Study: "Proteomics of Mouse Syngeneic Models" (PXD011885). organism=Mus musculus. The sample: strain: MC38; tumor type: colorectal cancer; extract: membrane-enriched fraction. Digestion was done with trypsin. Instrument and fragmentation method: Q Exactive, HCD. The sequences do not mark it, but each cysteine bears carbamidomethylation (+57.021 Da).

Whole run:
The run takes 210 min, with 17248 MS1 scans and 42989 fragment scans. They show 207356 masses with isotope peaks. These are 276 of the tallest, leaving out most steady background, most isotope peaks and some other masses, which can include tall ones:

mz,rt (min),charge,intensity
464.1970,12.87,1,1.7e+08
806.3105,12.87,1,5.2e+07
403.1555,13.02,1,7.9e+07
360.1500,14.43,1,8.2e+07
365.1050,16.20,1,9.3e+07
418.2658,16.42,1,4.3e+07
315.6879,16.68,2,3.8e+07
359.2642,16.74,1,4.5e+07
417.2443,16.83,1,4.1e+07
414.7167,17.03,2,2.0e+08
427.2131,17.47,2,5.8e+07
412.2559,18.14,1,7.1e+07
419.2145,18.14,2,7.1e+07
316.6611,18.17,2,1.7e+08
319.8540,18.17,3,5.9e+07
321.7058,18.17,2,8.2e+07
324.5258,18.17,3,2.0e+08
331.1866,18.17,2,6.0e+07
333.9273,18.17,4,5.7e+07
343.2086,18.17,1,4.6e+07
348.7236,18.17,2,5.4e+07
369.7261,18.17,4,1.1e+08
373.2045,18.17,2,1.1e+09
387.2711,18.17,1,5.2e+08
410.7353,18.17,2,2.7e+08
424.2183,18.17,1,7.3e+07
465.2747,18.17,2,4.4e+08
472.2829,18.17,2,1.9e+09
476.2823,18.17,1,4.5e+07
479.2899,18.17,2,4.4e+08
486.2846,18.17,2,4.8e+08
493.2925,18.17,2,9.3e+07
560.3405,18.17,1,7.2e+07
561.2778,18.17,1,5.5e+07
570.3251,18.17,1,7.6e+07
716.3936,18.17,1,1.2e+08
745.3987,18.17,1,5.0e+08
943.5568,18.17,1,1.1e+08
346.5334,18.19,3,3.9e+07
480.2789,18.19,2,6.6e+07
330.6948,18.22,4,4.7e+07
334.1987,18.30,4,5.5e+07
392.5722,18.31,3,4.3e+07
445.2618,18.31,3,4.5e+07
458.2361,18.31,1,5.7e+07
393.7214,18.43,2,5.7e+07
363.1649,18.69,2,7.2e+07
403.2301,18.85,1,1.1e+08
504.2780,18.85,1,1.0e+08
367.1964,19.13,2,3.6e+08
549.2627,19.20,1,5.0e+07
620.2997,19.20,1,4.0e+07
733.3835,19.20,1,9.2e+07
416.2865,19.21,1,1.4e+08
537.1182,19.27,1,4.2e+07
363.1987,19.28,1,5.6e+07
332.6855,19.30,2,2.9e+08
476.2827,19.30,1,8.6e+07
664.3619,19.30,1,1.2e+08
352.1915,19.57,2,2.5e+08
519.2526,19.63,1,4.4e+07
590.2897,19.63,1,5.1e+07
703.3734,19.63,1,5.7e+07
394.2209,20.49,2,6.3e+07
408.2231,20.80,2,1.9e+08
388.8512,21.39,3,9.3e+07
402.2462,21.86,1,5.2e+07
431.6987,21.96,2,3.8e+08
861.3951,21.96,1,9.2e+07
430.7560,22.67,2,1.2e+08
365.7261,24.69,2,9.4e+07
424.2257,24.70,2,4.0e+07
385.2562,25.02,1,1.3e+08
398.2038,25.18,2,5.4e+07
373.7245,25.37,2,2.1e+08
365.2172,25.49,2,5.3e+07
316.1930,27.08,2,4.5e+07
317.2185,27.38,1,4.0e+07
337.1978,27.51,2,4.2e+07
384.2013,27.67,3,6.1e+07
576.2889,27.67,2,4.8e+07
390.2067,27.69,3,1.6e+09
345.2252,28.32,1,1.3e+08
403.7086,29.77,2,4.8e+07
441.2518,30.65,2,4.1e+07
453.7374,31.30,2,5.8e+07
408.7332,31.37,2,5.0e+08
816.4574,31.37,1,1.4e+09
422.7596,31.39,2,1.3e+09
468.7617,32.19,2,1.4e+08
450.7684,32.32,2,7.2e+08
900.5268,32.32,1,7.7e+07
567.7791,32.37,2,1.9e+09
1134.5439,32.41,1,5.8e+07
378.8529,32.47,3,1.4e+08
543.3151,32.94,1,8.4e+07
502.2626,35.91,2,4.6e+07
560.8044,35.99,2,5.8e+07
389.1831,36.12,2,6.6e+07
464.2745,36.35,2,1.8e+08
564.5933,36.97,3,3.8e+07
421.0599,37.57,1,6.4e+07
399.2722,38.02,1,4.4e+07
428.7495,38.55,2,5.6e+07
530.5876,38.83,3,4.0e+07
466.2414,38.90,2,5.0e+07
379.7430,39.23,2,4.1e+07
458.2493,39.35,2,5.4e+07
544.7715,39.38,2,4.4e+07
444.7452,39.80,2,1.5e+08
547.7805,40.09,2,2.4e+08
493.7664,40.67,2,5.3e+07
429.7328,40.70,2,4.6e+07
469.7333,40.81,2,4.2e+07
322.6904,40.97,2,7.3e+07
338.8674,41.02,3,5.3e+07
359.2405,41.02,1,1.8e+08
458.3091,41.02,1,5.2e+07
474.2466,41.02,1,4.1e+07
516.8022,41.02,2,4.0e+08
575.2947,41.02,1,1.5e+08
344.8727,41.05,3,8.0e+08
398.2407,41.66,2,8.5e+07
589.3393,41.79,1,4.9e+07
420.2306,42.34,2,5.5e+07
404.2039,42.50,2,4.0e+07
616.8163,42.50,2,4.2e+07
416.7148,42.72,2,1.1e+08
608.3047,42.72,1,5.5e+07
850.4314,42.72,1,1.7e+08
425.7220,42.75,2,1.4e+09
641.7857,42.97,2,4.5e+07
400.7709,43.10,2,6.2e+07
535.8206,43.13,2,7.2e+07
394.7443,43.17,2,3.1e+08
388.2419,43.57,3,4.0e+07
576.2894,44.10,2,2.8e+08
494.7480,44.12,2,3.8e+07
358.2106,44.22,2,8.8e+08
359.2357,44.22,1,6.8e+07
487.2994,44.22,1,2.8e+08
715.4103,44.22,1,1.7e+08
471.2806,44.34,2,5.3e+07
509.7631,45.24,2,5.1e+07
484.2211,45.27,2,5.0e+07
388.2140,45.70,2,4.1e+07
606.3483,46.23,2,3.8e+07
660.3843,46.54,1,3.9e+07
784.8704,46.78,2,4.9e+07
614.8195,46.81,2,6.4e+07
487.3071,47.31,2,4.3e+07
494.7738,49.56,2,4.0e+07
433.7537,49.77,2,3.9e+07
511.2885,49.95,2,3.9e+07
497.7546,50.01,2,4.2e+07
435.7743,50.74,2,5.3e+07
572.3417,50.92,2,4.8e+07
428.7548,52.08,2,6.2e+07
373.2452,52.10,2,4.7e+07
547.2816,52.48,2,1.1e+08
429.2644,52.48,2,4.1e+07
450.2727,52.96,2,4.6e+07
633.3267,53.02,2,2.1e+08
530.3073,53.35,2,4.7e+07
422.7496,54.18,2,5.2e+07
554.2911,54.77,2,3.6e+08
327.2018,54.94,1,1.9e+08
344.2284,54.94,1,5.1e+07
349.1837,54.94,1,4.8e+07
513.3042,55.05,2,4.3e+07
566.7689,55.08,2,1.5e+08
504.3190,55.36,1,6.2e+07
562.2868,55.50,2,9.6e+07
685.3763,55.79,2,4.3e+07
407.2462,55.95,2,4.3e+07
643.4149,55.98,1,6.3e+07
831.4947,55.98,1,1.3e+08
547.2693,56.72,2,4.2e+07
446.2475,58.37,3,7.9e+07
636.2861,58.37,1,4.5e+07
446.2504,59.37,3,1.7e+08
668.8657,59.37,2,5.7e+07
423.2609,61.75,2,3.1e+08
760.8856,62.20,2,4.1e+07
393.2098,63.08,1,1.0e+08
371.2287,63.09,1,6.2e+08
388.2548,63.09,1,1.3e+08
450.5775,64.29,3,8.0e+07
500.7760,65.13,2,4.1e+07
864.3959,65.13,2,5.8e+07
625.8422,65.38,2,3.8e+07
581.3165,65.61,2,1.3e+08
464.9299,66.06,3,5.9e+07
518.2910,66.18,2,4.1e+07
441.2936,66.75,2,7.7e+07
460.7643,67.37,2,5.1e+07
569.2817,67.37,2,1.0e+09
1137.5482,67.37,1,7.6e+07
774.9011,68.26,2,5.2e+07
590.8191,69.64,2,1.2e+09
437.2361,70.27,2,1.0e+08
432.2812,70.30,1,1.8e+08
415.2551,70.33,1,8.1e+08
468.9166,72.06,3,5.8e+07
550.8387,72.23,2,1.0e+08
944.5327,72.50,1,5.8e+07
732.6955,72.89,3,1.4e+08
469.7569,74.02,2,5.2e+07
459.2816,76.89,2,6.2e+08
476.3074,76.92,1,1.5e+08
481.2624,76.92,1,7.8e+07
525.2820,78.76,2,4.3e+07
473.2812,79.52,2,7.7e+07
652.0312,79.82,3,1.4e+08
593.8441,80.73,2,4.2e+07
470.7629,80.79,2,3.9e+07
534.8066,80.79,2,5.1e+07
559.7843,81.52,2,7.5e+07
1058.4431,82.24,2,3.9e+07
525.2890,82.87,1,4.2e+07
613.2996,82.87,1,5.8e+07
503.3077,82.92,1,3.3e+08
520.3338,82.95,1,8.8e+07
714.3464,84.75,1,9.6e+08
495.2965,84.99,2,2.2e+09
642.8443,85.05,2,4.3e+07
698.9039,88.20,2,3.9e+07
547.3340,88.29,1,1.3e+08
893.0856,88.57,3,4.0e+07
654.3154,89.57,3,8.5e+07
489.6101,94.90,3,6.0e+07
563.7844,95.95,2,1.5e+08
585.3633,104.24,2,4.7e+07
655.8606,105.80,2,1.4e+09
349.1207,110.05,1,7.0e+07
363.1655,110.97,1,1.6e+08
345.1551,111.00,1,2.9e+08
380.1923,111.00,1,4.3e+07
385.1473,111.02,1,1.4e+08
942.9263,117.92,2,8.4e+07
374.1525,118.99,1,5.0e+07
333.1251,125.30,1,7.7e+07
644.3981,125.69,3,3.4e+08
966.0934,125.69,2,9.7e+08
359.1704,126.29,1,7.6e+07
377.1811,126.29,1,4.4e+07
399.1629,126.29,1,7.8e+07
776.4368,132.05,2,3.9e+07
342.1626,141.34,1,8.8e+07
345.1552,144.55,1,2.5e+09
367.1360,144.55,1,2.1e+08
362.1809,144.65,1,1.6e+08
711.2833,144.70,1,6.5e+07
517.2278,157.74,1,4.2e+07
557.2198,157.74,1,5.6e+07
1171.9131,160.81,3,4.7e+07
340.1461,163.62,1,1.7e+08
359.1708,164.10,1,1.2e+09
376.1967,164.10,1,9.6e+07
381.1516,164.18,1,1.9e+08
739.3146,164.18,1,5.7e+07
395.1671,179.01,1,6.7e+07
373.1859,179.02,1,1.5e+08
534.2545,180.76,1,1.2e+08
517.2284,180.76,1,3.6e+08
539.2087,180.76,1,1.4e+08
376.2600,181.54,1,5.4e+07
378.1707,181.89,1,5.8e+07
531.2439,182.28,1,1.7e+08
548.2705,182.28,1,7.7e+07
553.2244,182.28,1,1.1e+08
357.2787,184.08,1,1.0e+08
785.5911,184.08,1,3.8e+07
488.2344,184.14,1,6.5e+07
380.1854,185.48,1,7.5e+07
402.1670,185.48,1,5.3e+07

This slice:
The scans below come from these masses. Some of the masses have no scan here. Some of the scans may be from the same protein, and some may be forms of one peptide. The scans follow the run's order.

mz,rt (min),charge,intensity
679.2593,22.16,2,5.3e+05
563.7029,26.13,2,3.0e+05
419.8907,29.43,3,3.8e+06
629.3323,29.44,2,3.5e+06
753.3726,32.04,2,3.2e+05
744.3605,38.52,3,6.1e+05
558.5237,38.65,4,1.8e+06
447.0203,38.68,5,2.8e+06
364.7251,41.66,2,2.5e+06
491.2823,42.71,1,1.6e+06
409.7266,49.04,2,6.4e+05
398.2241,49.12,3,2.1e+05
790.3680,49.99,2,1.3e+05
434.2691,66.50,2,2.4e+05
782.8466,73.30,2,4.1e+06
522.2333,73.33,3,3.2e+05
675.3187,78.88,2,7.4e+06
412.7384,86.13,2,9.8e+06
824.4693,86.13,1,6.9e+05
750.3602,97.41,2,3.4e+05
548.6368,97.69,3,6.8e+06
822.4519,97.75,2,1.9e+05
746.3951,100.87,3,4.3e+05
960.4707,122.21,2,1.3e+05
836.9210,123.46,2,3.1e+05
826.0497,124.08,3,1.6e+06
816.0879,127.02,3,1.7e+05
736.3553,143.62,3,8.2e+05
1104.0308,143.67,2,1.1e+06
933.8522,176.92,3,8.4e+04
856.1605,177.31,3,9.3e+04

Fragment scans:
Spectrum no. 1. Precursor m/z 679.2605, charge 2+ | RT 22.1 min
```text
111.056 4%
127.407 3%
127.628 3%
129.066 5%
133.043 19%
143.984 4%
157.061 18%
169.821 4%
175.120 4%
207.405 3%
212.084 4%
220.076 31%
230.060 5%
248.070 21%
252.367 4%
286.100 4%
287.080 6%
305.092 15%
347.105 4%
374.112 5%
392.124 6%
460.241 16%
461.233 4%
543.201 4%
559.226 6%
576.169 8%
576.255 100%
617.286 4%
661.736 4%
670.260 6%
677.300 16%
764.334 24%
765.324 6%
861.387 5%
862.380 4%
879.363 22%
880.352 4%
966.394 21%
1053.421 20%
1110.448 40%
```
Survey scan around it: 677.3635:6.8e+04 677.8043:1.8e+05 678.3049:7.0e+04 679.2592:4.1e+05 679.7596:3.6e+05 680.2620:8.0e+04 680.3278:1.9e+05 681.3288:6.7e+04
Peak identities:
175.120: y1
576.255: y5
677.300: y6
764.334: y7
879.363: y8
966.394: y9
1053.421: y10
1110.448: y11
248.070: b2
305.092: b3
392.124: b4
559.226: y5-NH3
230.060: b2-H2O
287.080: b3-H2O
374.112: b4-H2O
576.169: b6-H2O
133.043: a1
220.076: a2
670.260: parent-H2O^2
Candidate: CSGSSDSTPGCSR
Confidence: high, 99%
Alternative assignments: none
Source protein: Envelope glycoprotein (env, Q60589)

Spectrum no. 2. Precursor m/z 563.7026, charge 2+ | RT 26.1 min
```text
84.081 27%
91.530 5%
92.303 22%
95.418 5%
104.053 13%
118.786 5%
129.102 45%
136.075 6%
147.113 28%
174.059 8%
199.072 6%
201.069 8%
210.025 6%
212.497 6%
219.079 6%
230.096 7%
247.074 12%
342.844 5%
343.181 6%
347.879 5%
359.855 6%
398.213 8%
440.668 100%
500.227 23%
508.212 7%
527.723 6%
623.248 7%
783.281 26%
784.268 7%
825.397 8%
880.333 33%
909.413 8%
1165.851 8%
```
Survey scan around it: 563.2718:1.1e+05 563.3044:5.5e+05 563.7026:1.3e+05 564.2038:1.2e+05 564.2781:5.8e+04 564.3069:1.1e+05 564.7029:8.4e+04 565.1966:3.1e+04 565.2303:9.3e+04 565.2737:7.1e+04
Peak identities:
147.113: y1
508.212: y4
623.248: y5
783.281: y6
880.333: y7
440.668: y7^2
247.074: b2
129.102: y1-H2O
219.079: a2
84.081: immonium K-NH3
104.053: immonium M
Candidate: MDPCDNCSK
Confidence: high, 99%
Alternative assignments: none
Source protein: Probable proton-coupled zinc antiporter SLC30A4 (Slc30a4, O35149)

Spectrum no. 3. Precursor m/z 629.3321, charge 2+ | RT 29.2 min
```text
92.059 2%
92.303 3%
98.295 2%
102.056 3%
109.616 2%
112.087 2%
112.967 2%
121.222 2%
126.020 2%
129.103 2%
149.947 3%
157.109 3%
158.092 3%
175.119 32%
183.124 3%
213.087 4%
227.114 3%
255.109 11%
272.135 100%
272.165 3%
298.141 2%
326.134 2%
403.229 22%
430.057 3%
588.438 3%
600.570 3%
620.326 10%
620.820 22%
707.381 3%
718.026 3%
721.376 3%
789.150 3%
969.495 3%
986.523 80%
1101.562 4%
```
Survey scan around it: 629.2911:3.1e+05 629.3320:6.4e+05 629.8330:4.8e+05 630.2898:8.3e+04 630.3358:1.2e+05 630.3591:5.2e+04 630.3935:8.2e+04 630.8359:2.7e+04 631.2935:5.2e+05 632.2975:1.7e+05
Peak identities:
175.119: y1
986.523: y10
1101.562: y11
272.135: b2
157.109: y1-H2O
158.092: y1-NH3
969.495: y10-NH3
255.109: b2-NH3
620.326: parent-H2O^2
620.820: parent-NH3^2
112.087: immonium R-NH3
Candidate: RDAGRGGVAWGR
Confidence: fairly high, 90%
Alternative assignments: none
Source protein: Uncharacterized protein (Q3U3G9)

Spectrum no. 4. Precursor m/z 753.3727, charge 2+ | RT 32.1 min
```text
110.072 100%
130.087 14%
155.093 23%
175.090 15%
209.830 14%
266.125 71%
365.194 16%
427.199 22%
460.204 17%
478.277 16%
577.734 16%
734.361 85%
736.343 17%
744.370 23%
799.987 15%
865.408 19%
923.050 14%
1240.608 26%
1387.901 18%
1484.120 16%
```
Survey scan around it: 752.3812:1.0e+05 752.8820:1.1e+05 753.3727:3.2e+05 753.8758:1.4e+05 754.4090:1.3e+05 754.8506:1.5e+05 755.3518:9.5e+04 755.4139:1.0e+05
Peak identities:
478.277: y4
1240.608: y11
266.125: b2
744.370: parent-H2O^2
110.072: immonium H
Candidate: QHTLIGCMSFGVR
Confidence: low, 60%
Alternative assignments: none
Source protein: Isoform 3 of Regulator of G-protein signaling 3 (Rgs3, Q9DC04-5) (or a close relative), if the peptide is right

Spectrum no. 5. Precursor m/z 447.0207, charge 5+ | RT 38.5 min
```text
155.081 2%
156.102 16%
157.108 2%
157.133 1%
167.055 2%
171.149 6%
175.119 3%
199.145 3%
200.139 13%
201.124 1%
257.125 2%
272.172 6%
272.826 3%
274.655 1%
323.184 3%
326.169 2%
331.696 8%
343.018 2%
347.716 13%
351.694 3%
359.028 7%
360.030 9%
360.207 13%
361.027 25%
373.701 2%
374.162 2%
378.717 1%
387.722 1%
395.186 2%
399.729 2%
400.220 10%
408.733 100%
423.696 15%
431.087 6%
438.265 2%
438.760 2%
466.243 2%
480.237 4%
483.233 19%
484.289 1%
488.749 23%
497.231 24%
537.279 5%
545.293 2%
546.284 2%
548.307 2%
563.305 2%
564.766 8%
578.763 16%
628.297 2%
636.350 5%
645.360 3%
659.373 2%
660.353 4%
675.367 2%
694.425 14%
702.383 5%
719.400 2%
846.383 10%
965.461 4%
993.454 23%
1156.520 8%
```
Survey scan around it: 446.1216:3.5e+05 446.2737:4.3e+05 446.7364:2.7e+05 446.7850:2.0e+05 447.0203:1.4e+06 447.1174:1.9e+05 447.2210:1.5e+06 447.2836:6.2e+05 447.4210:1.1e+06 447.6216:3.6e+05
Peak identities:
175.119: y1
272.172: y2
331.696: y5^2
719.400: y6
360.207: y6^2
408.733: y7^2
272.826: y7^3
488.749: y8^2
326.169: y8^3
201.124: b2
546.284: b5
395.186: b7^2
846.383: b8
423.696: b8^2
993.454: b9
497.231: b9^2
1156.520: b10
578.763: b10^2
628.297: b11^2
157.108: y1-H2O
548.307: y4-NH3
274.655: y4-NH3^2
645.360: y5-NH3
323.184: y5-NH3^2
702.383: y6-NH3
351.694: y6-NH3^2
400.220: y7-NH3^2
480.237: y8-NH3^2
965.461: a9
155.081: internal PG
545.293: internal PGPHR
Candidate: VTHAHNEGFYVCPGPHRPR
Confidence: high, 99%
Alternative assignments: none
Source protein: Envelope glycoprotein (env, Q60589)

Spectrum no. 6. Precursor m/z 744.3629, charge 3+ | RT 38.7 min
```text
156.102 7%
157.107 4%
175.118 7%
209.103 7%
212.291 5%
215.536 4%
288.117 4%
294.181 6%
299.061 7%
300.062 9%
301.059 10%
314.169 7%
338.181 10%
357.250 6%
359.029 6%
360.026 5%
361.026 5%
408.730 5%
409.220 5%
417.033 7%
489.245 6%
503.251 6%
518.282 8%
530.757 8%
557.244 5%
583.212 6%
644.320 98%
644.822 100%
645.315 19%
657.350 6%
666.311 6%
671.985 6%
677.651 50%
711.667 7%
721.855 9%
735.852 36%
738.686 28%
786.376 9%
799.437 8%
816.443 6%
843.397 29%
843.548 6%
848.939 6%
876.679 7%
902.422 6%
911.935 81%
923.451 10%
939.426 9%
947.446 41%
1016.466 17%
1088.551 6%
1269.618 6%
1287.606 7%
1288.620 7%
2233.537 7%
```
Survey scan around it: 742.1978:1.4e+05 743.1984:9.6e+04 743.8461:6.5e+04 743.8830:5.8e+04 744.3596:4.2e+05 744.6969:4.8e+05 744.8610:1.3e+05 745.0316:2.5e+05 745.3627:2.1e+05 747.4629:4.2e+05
Peak identities:
175.118: y1
408.730: y7^2
721.855: y12^2
786.376: y13^2
843.397: y14^2
911.935: y15^2
947.446: y16^2
677.651: y17^3
338.181: b3
409.220: b4
157.107: y1-H2O
738.686: parent-NH3^3
Candidate: VTHAHNEGFYVCPGPHRPR
Confidence: fairly high, 90%
Alternative assignments: none
Source protein: Envelope glycoprotein (env, Q60589)

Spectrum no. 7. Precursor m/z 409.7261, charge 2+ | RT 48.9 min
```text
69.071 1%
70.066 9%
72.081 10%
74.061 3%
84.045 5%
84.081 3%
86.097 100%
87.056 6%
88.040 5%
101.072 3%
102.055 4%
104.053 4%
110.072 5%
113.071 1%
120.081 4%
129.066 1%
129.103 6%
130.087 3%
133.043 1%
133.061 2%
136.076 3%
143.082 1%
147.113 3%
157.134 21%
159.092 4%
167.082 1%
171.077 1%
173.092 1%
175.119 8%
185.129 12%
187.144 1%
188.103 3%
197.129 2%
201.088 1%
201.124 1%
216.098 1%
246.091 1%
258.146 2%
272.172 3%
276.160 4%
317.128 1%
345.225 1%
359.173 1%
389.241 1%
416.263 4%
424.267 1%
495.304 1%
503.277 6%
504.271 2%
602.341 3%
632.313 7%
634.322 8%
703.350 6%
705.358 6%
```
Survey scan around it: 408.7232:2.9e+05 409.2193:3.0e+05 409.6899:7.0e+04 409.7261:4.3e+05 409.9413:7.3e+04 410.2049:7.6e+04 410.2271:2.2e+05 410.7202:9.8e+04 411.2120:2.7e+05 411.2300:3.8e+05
Peak identities:
147.113: y1
276.160: y2
389.241: y3
503.277: y4
634.322: y5
705.358: y6
185.129: b2
129.103: y1-H2O
130.087: y1-NH3
258.146: y2-H2O
157.134: a2
246.091: internal MN
317.128: internal AMN
359.173: internal MNI
84.045: immonium E-H2O
84.081: immonium K-NH3
86.097: immonium L/I
87.056: immonium N
102.055: immonium E
104.053: immonium M
Candidate: LAMNIEK
Confidence: high, 99%
Alternative assignments: none
Source protein: Eukaryotic translation initiation factor 3 subunit E (Eif3e, P60229)

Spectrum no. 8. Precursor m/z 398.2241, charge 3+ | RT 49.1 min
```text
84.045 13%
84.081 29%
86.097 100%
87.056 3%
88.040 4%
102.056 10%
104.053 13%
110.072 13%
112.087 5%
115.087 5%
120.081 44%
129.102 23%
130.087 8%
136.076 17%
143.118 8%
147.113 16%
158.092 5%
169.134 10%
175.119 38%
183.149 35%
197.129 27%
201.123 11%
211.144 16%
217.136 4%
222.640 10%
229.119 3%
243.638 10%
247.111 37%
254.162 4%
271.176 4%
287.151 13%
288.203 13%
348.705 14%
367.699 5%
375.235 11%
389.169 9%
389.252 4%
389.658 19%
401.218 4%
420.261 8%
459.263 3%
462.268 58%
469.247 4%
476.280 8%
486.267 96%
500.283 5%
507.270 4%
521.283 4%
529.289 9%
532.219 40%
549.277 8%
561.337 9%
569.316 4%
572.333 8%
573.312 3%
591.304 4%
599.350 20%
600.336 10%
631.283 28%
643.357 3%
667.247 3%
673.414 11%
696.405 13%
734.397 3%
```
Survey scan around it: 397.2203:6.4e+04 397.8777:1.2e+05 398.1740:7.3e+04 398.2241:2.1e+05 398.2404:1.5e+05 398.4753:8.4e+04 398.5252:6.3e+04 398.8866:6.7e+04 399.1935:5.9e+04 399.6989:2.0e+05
Peak identities:
175.119: y1
459.263: y4
573.312: y5
507.270: b4
734.397: b6
367.699: b6^2
158.092: y1-NH3
84.045: immonium Q-NH3
86.097: immonium L/I
87.056: immonium N
110.072: immonium H
112.087: immonium R-NH3
Candidate: QHIQINLNGR
Confidence: low, 45%
Alternative assignments: none
Source protein: RNA N(6)-adenosine-methyltransferase METTL16 (Mettl16, Q9CQG2), if the peptide is right
Probably mixed in: MREDVVSSIR [z=3] - y2 288.203, y3 375.235, y4 462.268, b4 532.219, y5 561.337

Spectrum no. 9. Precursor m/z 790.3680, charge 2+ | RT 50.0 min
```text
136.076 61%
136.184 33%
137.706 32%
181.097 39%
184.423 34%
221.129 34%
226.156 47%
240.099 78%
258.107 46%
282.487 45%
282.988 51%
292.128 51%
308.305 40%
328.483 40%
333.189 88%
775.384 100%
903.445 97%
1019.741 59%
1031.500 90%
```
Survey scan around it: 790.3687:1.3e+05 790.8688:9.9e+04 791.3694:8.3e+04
Peak identities:
1031.500: y9
292.128: b3
136.076: immonium Y
Candidate: GFSEGAASTFDYSLK
Confidence: low, 45%
Alternative assignments: none
Source protein: Intermembrane lipid transfer protein VPS13C (Vps13c, Q8BX70), if the peptide is right

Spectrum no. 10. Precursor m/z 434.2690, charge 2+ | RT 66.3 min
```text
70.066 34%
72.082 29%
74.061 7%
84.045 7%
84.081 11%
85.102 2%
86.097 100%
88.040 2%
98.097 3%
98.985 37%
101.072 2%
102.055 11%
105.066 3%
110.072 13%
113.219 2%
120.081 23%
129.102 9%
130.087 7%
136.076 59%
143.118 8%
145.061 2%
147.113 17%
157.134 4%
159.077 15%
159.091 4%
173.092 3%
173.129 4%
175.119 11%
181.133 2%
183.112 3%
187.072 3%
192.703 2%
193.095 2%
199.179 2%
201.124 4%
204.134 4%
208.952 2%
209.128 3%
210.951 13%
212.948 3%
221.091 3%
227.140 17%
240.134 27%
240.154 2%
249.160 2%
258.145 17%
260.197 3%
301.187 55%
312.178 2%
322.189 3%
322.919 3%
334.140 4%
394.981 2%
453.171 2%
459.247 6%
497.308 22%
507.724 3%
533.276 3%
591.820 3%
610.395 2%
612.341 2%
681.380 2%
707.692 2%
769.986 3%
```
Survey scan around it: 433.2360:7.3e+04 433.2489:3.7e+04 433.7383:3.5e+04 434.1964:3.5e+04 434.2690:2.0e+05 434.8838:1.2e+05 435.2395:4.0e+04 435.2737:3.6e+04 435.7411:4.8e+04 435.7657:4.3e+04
Peak identities:
147.113: y1
204.134: y2
301.187: y3
497.308: y5
249.160: y5^2
610.395: y6
145.061: b2
258.145: b3
129.102: y1-H2O
130.087: y1-NH3
240.134: b3-H2O
173.129: internal SL-CO
183.112: internal SL-H2O
201.124: internal SL
70.066: immonium P
72.082: immonium V
84.081: immonium K-NH3
86.097: immonium L/I
Candidate: GSLLPVPGK
Confidence: high, 99%
Alternative assignments: none
Source protein: Protein YIPF1 (Yipf1, Q91VU1)

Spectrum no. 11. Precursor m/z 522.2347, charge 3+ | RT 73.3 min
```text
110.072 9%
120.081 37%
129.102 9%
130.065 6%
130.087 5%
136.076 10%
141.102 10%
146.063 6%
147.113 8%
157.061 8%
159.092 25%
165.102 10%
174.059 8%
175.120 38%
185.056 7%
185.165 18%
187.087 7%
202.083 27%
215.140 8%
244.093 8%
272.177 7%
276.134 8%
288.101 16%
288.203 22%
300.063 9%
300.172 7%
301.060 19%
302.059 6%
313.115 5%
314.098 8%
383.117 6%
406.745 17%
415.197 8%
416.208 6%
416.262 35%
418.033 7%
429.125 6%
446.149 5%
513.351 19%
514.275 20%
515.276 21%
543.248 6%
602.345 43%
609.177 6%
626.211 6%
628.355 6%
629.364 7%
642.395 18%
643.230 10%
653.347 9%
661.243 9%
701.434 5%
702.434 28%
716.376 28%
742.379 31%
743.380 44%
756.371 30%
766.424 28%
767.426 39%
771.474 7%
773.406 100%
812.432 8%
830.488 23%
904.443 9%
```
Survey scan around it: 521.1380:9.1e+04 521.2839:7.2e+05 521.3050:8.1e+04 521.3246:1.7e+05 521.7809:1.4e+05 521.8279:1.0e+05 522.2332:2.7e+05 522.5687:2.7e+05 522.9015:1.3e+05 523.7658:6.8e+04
Peak identities:
175.120: y1
288.203: y2
416.262: y3
602.345: y4
716.376: y5
773.406: y6
904.443: y7
202.083: b2
446.149: b4
661.243: b6
756.371: y6-NH3
185.056: b2-NH3
313.115: b3-H2O
314.098: b3-NH3
429.125: b4-NH3
643.230: b6-H2O
159.092: immonium W
Candidate: SNEDQSMGNWQIR
Confidence: high, 99%
Alternative assignments: none
Source protein: Prelamin-A/C (Lmna, P48678)

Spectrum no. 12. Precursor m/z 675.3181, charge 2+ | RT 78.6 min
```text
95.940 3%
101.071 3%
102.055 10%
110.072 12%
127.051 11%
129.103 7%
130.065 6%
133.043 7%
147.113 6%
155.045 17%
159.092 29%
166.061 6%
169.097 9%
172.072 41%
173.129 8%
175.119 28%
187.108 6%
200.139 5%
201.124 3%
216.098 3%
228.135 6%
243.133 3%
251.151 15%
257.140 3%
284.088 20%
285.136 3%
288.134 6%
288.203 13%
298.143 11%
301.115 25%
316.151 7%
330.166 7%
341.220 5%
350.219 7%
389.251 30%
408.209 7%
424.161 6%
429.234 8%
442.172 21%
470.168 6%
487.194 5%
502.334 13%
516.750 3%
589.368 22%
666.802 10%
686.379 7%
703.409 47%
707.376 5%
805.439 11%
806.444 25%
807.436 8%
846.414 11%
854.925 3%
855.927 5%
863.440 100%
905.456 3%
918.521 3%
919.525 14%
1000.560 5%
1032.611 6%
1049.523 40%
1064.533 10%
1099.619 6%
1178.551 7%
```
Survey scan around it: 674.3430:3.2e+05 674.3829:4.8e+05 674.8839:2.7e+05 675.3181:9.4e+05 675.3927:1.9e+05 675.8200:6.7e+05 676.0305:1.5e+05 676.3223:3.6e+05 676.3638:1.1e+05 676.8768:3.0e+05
Peak identities:
175.119: y1
288.203: y2
389.251: y3
502.334: y4
589.368: y5
703.409: y6
863.440: y7
1049.523: y8
172.072: b2
301.115: b3
487.194: b4
686.379: y6-NH3
846.414: y7-NH3
516.750: y8-NH3^2
155.045: b2-NH3
284.088: b3-NH3
470.168: b4-NH3
666.802: parent-NH3^2
173.129: internal SL-CO
201.124: internal SL
102.055: immonium E
133.043: immonium C(cam)
159.092: immonium W
Candidate: GNEWCNSLTIR
Confidence: high, 99%
Alternative assignments: none
Source protein: Envelope glycoprotein (env, Q60589)

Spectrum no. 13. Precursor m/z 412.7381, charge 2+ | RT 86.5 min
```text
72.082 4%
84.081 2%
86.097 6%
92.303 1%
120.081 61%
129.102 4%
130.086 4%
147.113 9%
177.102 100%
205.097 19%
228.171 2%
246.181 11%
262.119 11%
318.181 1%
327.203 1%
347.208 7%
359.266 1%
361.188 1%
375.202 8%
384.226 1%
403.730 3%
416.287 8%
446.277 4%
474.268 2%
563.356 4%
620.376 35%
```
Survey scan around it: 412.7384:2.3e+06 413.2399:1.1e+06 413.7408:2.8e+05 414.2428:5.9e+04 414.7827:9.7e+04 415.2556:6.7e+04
Peak identities:
147.113: y1
246.181: y2
359.266: y3
416.287: y4
563.356: y5
620.376: y6
384.226: y7^2
205.097: b2
262.119: b3
129.102: y1-H2O
130.086: y1-NH3
228.171: y2-H2O
177.102: a2
403.730: parent-H2O^2
318.181: internal FGL
375.202: internal GFGL
72.082: immonium V
84.081: immonium K-NH3
86.097: immonium L/I
120.081: immonium F
Candidate: GFGFGLVK
Confidence: high, 99%
Alternative assignments: none
Source protein: Non-selective voltage-gated ion channel VDAC2 (Vdac2, Q60930)

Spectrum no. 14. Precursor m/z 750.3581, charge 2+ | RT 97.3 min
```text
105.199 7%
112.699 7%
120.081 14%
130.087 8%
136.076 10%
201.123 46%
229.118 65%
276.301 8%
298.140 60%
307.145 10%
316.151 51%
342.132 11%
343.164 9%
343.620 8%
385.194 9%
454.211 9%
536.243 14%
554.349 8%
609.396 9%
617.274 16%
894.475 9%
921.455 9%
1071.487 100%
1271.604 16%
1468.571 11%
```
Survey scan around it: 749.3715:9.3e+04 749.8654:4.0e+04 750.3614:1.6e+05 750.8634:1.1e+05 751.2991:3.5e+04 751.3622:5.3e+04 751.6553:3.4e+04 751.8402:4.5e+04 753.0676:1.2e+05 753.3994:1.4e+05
Peak identities:
307.145: y2
454.211: y3
617.274: y4
1071.487: y8
536.243: y8^2
1271.604: y10
229.118: b2
316.151: b3
130.087: y1-NH3
298.140: b3-H2O
201.123: a2
342.132: internal PDE
120.081: immonium F
136.076: immonium Y
Candidate: VESLPDELYFCK
Confidence: high, 99%
Alternative assignments: none
Source protein: Volume-regulated anion channel subunit LRRC8C (Lrrc8c, Q8R502)

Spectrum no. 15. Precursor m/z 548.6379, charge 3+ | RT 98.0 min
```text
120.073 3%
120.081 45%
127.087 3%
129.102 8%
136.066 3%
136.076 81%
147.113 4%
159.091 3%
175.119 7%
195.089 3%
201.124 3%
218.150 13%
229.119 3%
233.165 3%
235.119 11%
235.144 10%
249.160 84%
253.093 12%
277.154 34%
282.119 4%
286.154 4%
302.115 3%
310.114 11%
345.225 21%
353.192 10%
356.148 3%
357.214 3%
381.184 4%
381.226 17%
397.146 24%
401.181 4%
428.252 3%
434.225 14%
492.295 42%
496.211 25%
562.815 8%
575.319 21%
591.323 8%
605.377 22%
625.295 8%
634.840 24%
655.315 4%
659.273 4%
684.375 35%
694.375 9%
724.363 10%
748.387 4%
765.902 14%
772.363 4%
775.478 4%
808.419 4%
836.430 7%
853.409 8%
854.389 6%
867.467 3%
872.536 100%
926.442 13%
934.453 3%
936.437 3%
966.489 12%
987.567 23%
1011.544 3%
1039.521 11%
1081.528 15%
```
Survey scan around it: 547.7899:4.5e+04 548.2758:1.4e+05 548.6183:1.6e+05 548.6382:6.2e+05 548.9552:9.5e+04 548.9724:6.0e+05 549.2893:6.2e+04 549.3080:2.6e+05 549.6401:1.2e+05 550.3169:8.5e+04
Peak identities:
175.119: y1
345.225: y3
492.295: y4
605.377: y5
775.478: y7
872.536: y8
987.567: y9
562.815: y10^2
591.323: y11^2
634.840: y12^2
684.375: y13^2
765.902: y14^2
277.154: b2
772.363: b7
926.442: b9
1039.521: b10
249.160: a2
195.089: internal GH
253.093: internal HD
282.119: internal SGH
310.114: internal GHD
397.146: internal SGHD
120.081: immonium F
136.076: immonium Y
Candidate: LYVSGHDPGLIFGIR
Confidence: high, 99%
Alternative assignments: none
Source protein: Envelope glycoprotein (env, Q60589)
Probably mixed in: KEVAFFNNFLTDAK [z=3] - y1 147.113, y2 218.150, b3 357.214, b4 428.252, y4 434.225, b5 575.319, y6 694.375, y7 808.419, b7 836.430

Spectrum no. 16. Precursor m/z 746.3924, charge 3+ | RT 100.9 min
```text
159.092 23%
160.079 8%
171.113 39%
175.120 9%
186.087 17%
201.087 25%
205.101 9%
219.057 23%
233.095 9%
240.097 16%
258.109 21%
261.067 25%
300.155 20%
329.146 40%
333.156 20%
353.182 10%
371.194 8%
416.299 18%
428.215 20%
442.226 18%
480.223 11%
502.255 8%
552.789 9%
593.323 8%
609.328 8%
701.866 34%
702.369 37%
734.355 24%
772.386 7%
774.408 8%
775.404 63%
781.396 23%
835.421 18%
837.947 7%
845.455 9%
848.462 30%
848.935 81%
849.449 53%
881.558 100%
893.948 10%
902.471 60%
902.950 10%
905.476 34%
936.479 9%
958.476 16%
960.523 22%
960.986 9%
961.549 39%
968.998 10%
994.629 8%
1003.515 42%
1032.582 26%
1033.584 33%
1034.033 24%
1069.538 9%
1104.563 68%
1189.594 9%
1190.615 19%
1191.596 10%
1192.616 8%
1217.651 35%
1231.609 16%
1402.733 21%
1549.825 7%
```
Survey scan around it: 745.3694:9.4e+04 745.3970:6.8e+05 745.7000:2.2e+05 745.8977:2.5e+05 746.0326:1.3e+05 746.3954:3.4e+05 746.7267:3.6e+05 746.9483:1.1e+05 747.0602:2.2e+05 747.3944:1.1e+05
Peak identities:
416.299: y3
774.408: y6
845.455: y7
902.471: y8
1003.515: y9
502.255: y9^2
1104.563: y10
552.789: y10^2
1217.651: y11
609.328: y11^2
1402.733: y13
701.866: y13^2
775.404: y14^2
848.935: y15^2
905.476: y16^2
1034.033: y18^2
1069.538: y19^2
171.113: b2
300.155: b3
428.215: b4
960.986: y17-NH3^2
186.087: internal GQ
201.087: internal AE
240.097: internal EQ-H2O
258.109: internal EQ
329.146: internal AEQ
333.156: internal FGQ
353.182: internal EQL-H2O
371.194: internal EQL
442.226: internal AEQL
480.223: internal FFGQ
702.369: y13^2 iso1
Candidate: VAEQLFFGQITTGAQDDLRK
Confidence: high, 99%
Alternative assignments: none
Source protein: Mitochondrial inner membrane m-AAA protease component AFG3L1 (Afg3l1, Q920A7)

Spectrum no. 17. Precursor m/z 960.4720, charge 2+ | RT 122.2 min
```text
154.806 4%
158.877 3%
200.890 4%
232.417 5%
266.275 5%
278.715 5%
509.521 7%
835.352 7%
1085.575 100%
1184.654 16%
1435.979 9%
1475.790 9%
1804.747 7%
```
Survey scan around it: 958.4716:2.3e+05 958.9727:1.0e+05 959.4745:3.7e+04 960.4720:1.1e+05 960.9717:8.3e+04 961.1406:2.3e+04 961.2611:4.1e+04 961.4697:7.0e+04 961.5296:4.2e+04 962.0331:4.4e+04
Peak identities:
1085.575: y9
1184.654: y10
1475.790: y13
835.352: b9
Candidate: NASGDSGFVPNNILDIMR
Confidence: low, 60%
Alternative assignments: none
Source protein: Epidermal growth factor receptor kinase substrate 8 (Eps8, Q08509), if the peptide is right

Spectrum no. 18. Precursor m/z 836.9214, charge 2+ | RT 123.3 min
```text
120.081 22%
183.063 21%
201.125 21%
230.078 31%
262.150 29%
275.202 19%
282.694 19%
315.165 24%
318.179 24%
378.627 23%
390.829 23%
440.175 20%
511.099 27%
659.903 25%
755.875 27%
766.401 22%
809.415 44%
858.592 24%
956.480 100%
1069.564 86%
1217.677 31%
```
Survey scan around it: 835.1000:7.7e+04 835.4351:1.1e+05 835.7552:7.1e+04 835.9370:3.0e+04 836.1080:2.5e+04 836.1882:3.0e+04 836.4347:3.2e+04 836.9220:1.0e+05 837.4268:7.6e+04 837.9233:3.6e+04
Peak identities:
318.179: y3
809.415: y8
956.480: y9
1069.564: y10
230.078: b3
440.175: b5-NH3
120.081: immonium F
Candidate: GGDINFLFTGFSVNGK
Confidence: fairly high, 90%
Alternative assignments: none
Source protein: BOS complex subunit NOMO1 (Nomo1, Q6GQT9)

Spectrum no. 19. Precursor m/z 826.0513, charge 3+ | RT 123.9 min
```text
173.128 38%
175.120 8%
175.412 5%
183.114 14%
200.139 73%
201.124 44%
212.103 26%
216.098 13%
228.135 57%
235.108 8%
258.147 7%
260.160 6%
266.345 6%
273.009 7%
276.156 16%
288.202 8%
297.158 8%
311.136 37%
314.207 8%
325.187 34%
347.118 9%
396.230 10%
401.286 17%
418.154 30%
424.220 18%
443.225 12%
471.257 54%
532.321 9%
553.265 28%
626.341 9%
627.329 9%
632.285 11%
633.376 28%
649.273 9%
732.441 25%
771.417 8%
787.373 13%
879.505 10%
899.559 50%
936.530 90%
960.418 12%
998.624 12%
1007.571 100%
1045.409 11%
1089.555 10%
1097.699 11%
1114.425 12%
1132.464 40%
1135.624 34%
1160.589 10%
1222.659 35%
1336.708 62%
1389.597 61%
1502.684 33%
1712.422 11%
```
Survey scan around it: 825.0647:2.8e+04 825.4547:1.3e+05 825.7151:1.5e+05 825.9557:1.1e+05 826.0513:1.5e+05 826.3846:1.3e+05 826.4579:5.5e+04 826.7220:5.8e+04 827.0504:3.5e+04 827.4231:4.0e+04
Peak identities: none
Candidate: no peptide assigned
A peptide near this m/z would explain some peaks: SLINSQAGFVTMILR [z=2] - y1 175.120, b2 201.124, y2 288.202, b3 314.207, y3 401.286, y5 633.376, y6 732.441, y8 936.530, y9 1007.571, y10 1135.624, y11 1222.659, y12 1336.708

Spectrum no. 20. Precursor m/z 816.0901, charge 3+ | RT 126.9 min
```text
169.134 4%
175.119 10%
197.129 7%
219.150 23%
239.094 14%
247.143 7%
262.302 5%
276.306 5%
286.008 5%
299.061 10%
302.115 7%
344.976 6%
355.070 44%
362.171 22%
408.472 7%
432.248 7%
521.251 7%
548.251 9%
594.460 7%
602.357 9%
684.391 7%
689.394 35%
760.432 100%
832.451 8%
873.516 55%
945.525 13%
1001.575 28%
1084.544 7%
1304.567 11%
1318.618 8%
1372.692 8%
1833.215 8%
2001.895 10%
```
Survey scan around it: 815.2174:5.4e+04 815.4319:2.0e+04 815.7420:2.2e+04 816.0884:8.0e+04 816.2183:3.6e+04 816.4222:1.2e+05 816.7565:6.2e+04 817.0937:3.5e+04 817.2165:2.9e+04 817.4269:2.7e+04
Peak identities:
175.119: y1
602.357: y5
689.394: y6
760.432: y7
873.516: y8
1001.575: y9
247.143: b2
362.171: b3
548.251: b4
219.150: a2
302.115: internal DW
Candidate: VFDWIDANLNEQQIASNTLVR
Confidence: fairly high, 90%
Alternative assignments: none
Source protein: Eukaryotic translation initiation factor 4 gamma 1 (Eif4g1, Q6NZJ6)

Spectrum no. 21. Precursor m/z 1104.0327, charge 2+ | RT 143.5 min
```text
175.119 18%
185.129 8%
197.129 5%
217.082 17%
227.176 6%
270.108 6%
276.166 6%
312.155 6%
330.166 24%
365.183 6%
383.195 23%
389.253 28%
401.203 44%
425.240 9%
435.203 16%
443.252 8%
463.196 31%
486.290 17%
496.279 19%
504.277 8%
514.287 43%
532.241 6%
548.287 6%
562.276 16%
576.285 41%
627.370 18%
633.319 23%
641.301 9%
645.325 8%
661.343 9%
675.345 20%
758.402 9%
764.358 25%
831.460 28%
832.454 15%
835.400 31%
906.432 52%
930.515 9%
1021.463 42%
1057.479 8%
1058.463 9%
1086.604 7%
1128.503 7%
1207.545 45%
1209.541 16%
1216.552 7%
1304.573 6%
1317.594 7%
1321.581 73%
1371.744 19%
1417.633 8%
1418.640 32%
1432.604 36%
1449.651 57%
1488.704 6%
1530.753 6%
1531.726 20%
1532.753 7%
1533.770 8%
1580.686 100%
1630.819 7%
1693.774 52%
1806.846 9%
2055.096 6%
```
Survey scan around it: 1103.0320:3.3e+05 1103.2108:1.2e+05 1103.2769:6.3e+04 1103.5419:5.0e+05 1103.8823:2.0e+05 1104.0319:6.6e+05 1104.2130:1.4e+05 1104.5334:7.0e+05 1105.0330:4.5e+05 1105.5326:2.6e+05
Peak identities:
175.119: y1
276.166: y2
389.253: y3
504.277: y4
633.319: y5
764.358: y6
835.400: y7
906.432: y8
1021.463: y9
1207.545: y10
1321.581: y11
1449.651: y12
1580.686: y13
1693.774: y14
1806.846: y15
185.129: b2
401.203: b4
514.287: b5
627.370: b6
758.402: b7
1304.573: y11-NH3
1432.604: y12-NH3
383.195: b4-H2O
496.279: b5-H2O
486.290: a5
217.082: internal SE
227.176: internal IL
312.155: internal SEI-H2O
330.166: internal SEI
443.252: internal SEIL
Candidate: LASEILMQNWDAAMEDLTR
Confidence: high, 99%
Alternative assignments: none
Source protein: Eukaryotic translation initiation factor 3 subunit E (Eif3e, P60229)

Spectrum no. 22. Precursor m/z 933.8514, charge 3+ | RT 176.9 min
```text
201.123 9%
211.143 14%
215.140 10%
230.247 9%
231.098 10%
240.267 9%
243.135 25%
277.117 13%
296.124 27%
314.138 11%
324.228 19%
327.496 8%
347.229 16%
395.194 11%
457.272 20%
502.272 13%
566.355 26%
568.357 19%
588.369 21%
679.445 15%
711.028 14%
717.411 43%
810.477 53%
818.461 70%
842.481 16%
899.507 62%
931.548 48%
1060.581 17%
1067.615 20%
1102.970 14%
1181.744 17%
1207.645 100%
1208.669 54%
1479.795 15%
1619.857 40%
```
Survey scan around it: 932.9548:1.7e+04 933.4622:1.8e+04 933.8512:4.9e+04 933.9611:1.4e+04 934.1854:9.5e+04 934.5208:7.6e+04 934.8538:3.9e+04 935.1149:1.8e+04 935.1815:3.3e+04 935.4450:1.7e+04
Peak identities:
347.229: y3
588.369: y5
717.411: y6
818.461: y7
931.548: y8
1060.581: y9
1207.645: y10
1619.857: y14
243.135: b2
566.355: b5
679.445: b6
810.477: b7
1067.615: b10
457.272: y4-H2O
215.140: a2
201.123: internal LS
211.143: internal LP
231.098: internal TE
277.117: internal FE
324.228: internal LPL
Candidate: LELPLIMLSGLPDTVFEITELQSLK
Confidence: fairly high, 90%
Alternative assignments: none
Source protein: Volume-regulated anion channel subunit LRRC8C (Lrrc8c, Q8R502)

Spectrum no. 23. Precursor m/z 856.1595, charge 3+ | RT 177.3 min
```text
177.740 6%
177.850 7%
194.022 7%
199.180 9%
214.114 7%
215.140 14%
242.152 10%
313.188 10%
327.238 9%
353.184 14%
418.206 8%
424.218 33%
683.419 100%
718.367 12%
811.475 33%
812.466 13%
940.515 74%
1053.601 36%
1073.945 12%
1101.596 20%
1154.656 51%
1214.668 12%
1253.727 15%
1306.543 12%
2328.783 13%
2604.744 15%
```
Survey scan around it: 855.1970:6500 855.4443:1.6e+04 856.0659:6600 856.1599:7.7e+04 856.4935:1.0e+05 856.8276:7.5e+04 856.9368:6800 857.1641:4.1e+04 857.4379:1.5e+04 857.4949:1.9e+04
Peak identities:
683.419: y6
811.475: y7
940.515: y8
1053.601: y9
1154.656: y10
1253.727: y11
718.367: b6
1101.596: b10
1214.668: b11
353.184: b3-H2O
424.218: b4-H2O
215.140: a2
313.188: internal LQA
Candidate: ELQALYALQALVVTLEQPANLLR
Confidence: fairly high, 90%
Alternative assignments: none
Source protein: Eukaryotic translation initiation factor 4 gamma 1 (Eif4g1, Q6NZJ6)

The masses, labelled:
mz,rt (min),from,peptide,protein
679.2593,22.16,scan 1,CSGSSDSTPGCSR,env
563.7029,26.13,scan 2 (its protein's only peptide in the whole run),MDPCDNCSK,Slc30a4 (rests on one peptide)
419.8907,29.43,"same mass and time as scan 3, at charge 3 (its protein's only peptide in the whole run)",RDAGRGGVAWGR,Uncharacterized protein (Q3U3G9) (rests on one peptide)
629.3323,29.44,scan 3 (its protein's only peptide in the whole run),RDAGRGGVAWGR,Uncharacterized protein (Q3U3G9) (rests on one peptide)
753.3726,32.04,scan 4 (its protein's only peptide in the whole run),QHTLIGCMSFGVR (uncertain),"Rgs3 (or a close relative), if the peptide is right (rests on one peptide)"
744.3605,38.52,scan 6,VTHAHNEGFYVCPGPHRPR,env
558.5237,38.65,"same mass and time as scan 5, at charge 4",VTHAHNEGFYVCPGPHRPR,env
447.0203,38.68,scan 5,VTHAHNEGFYVCPGPHRPR,env
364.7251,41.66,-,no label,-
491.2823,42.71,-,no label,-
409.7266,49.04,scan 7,LAMNIEK,Eif3e
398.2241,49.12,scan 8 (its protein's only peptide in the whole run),QHIQINLNGR (only a guess),"Mettl16, if the peptide is right (rests on one peptide)"
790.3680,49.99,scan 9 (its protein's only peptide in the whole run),GFSEGAASTFDYSLK (only a guess),"Vps13c, if the peptide is right (rests on one peptide)"
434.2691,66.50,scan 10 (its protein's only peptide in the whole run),GSLLPVPGK,Yipf1 (rests on one peptide)
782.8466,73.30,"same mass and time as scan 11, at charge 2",SNEDQSMGNWQIR,Lmna
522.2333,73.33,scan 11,SNEDQSMGNWQIR,Lmna
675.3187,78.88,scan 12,GNEWCNSLTIR,env
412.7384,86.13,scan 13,GFGFGLVK,Vdac2
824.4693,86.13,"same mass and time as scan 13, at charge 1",GFGFGLVK,Vdac2
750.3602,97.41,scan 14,VESLPDELYFCK,Lrrc8c
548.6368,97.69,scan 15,LYVSGHDPGLIFGIR,env
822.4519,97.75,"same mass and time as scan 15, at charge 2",LYVSGHDPGLIFGIR,env
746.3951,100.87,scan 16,VAEQLFFGQITTGAQDDLRK,Afg3l1
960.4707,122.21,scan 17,NASGDSGFVPNNILDIMR (uncertain),"Eps8, if the peptide is right"
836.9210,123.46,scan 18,GGDINFLFTGFSVNGK,Nomo1
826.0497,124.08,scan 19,no label,-
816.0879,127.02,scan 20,VFDWIDANLNEQQIASNTLVR,Eif4g1
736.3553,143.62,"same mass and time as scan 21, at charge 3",LASEILMQNWDAAMEDLTR,Eif3e
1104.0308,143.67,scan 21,LASEILMQNWDAAMEDLTR,Eif3e
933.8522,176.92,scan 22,LELPLIMLSGLPDTVFEITELQSLK,Lrrc8c
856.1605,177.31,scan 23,ELQALYALQALVVTLEQPANLLR,Eif4g1

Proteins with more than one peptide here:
- Scans 1, 5, 6, 12 and 15: 4 peptides of Envelope glycoprotein (env, Q60589). These scans cover residues 104-116, 141-159, 211-221 and 242-256 of its 669 residues.
- Scans 7 and 21: 2 peptides of Eukaryotic translation initiation factor 3 subunit E (Eif3e, P60229). These scans cover residues 173-191 and 418-424 of its 445 residues.
- Scans 14 and 22: 2 peptides of Volume-regulated anion channel subunit LRRC8C (Lrrc8c, Q8R502). These scans cover residues 426-450 and 718-729 of its 803 residues.
- Scans 20 and 23: 2 peptides of Eukaryotic translation initiation factor 4 gamma 1 (Eif4g1, Q6NZJ6). These scans cover residues 1460-1480 and 1521-1543 of its 1600 residues.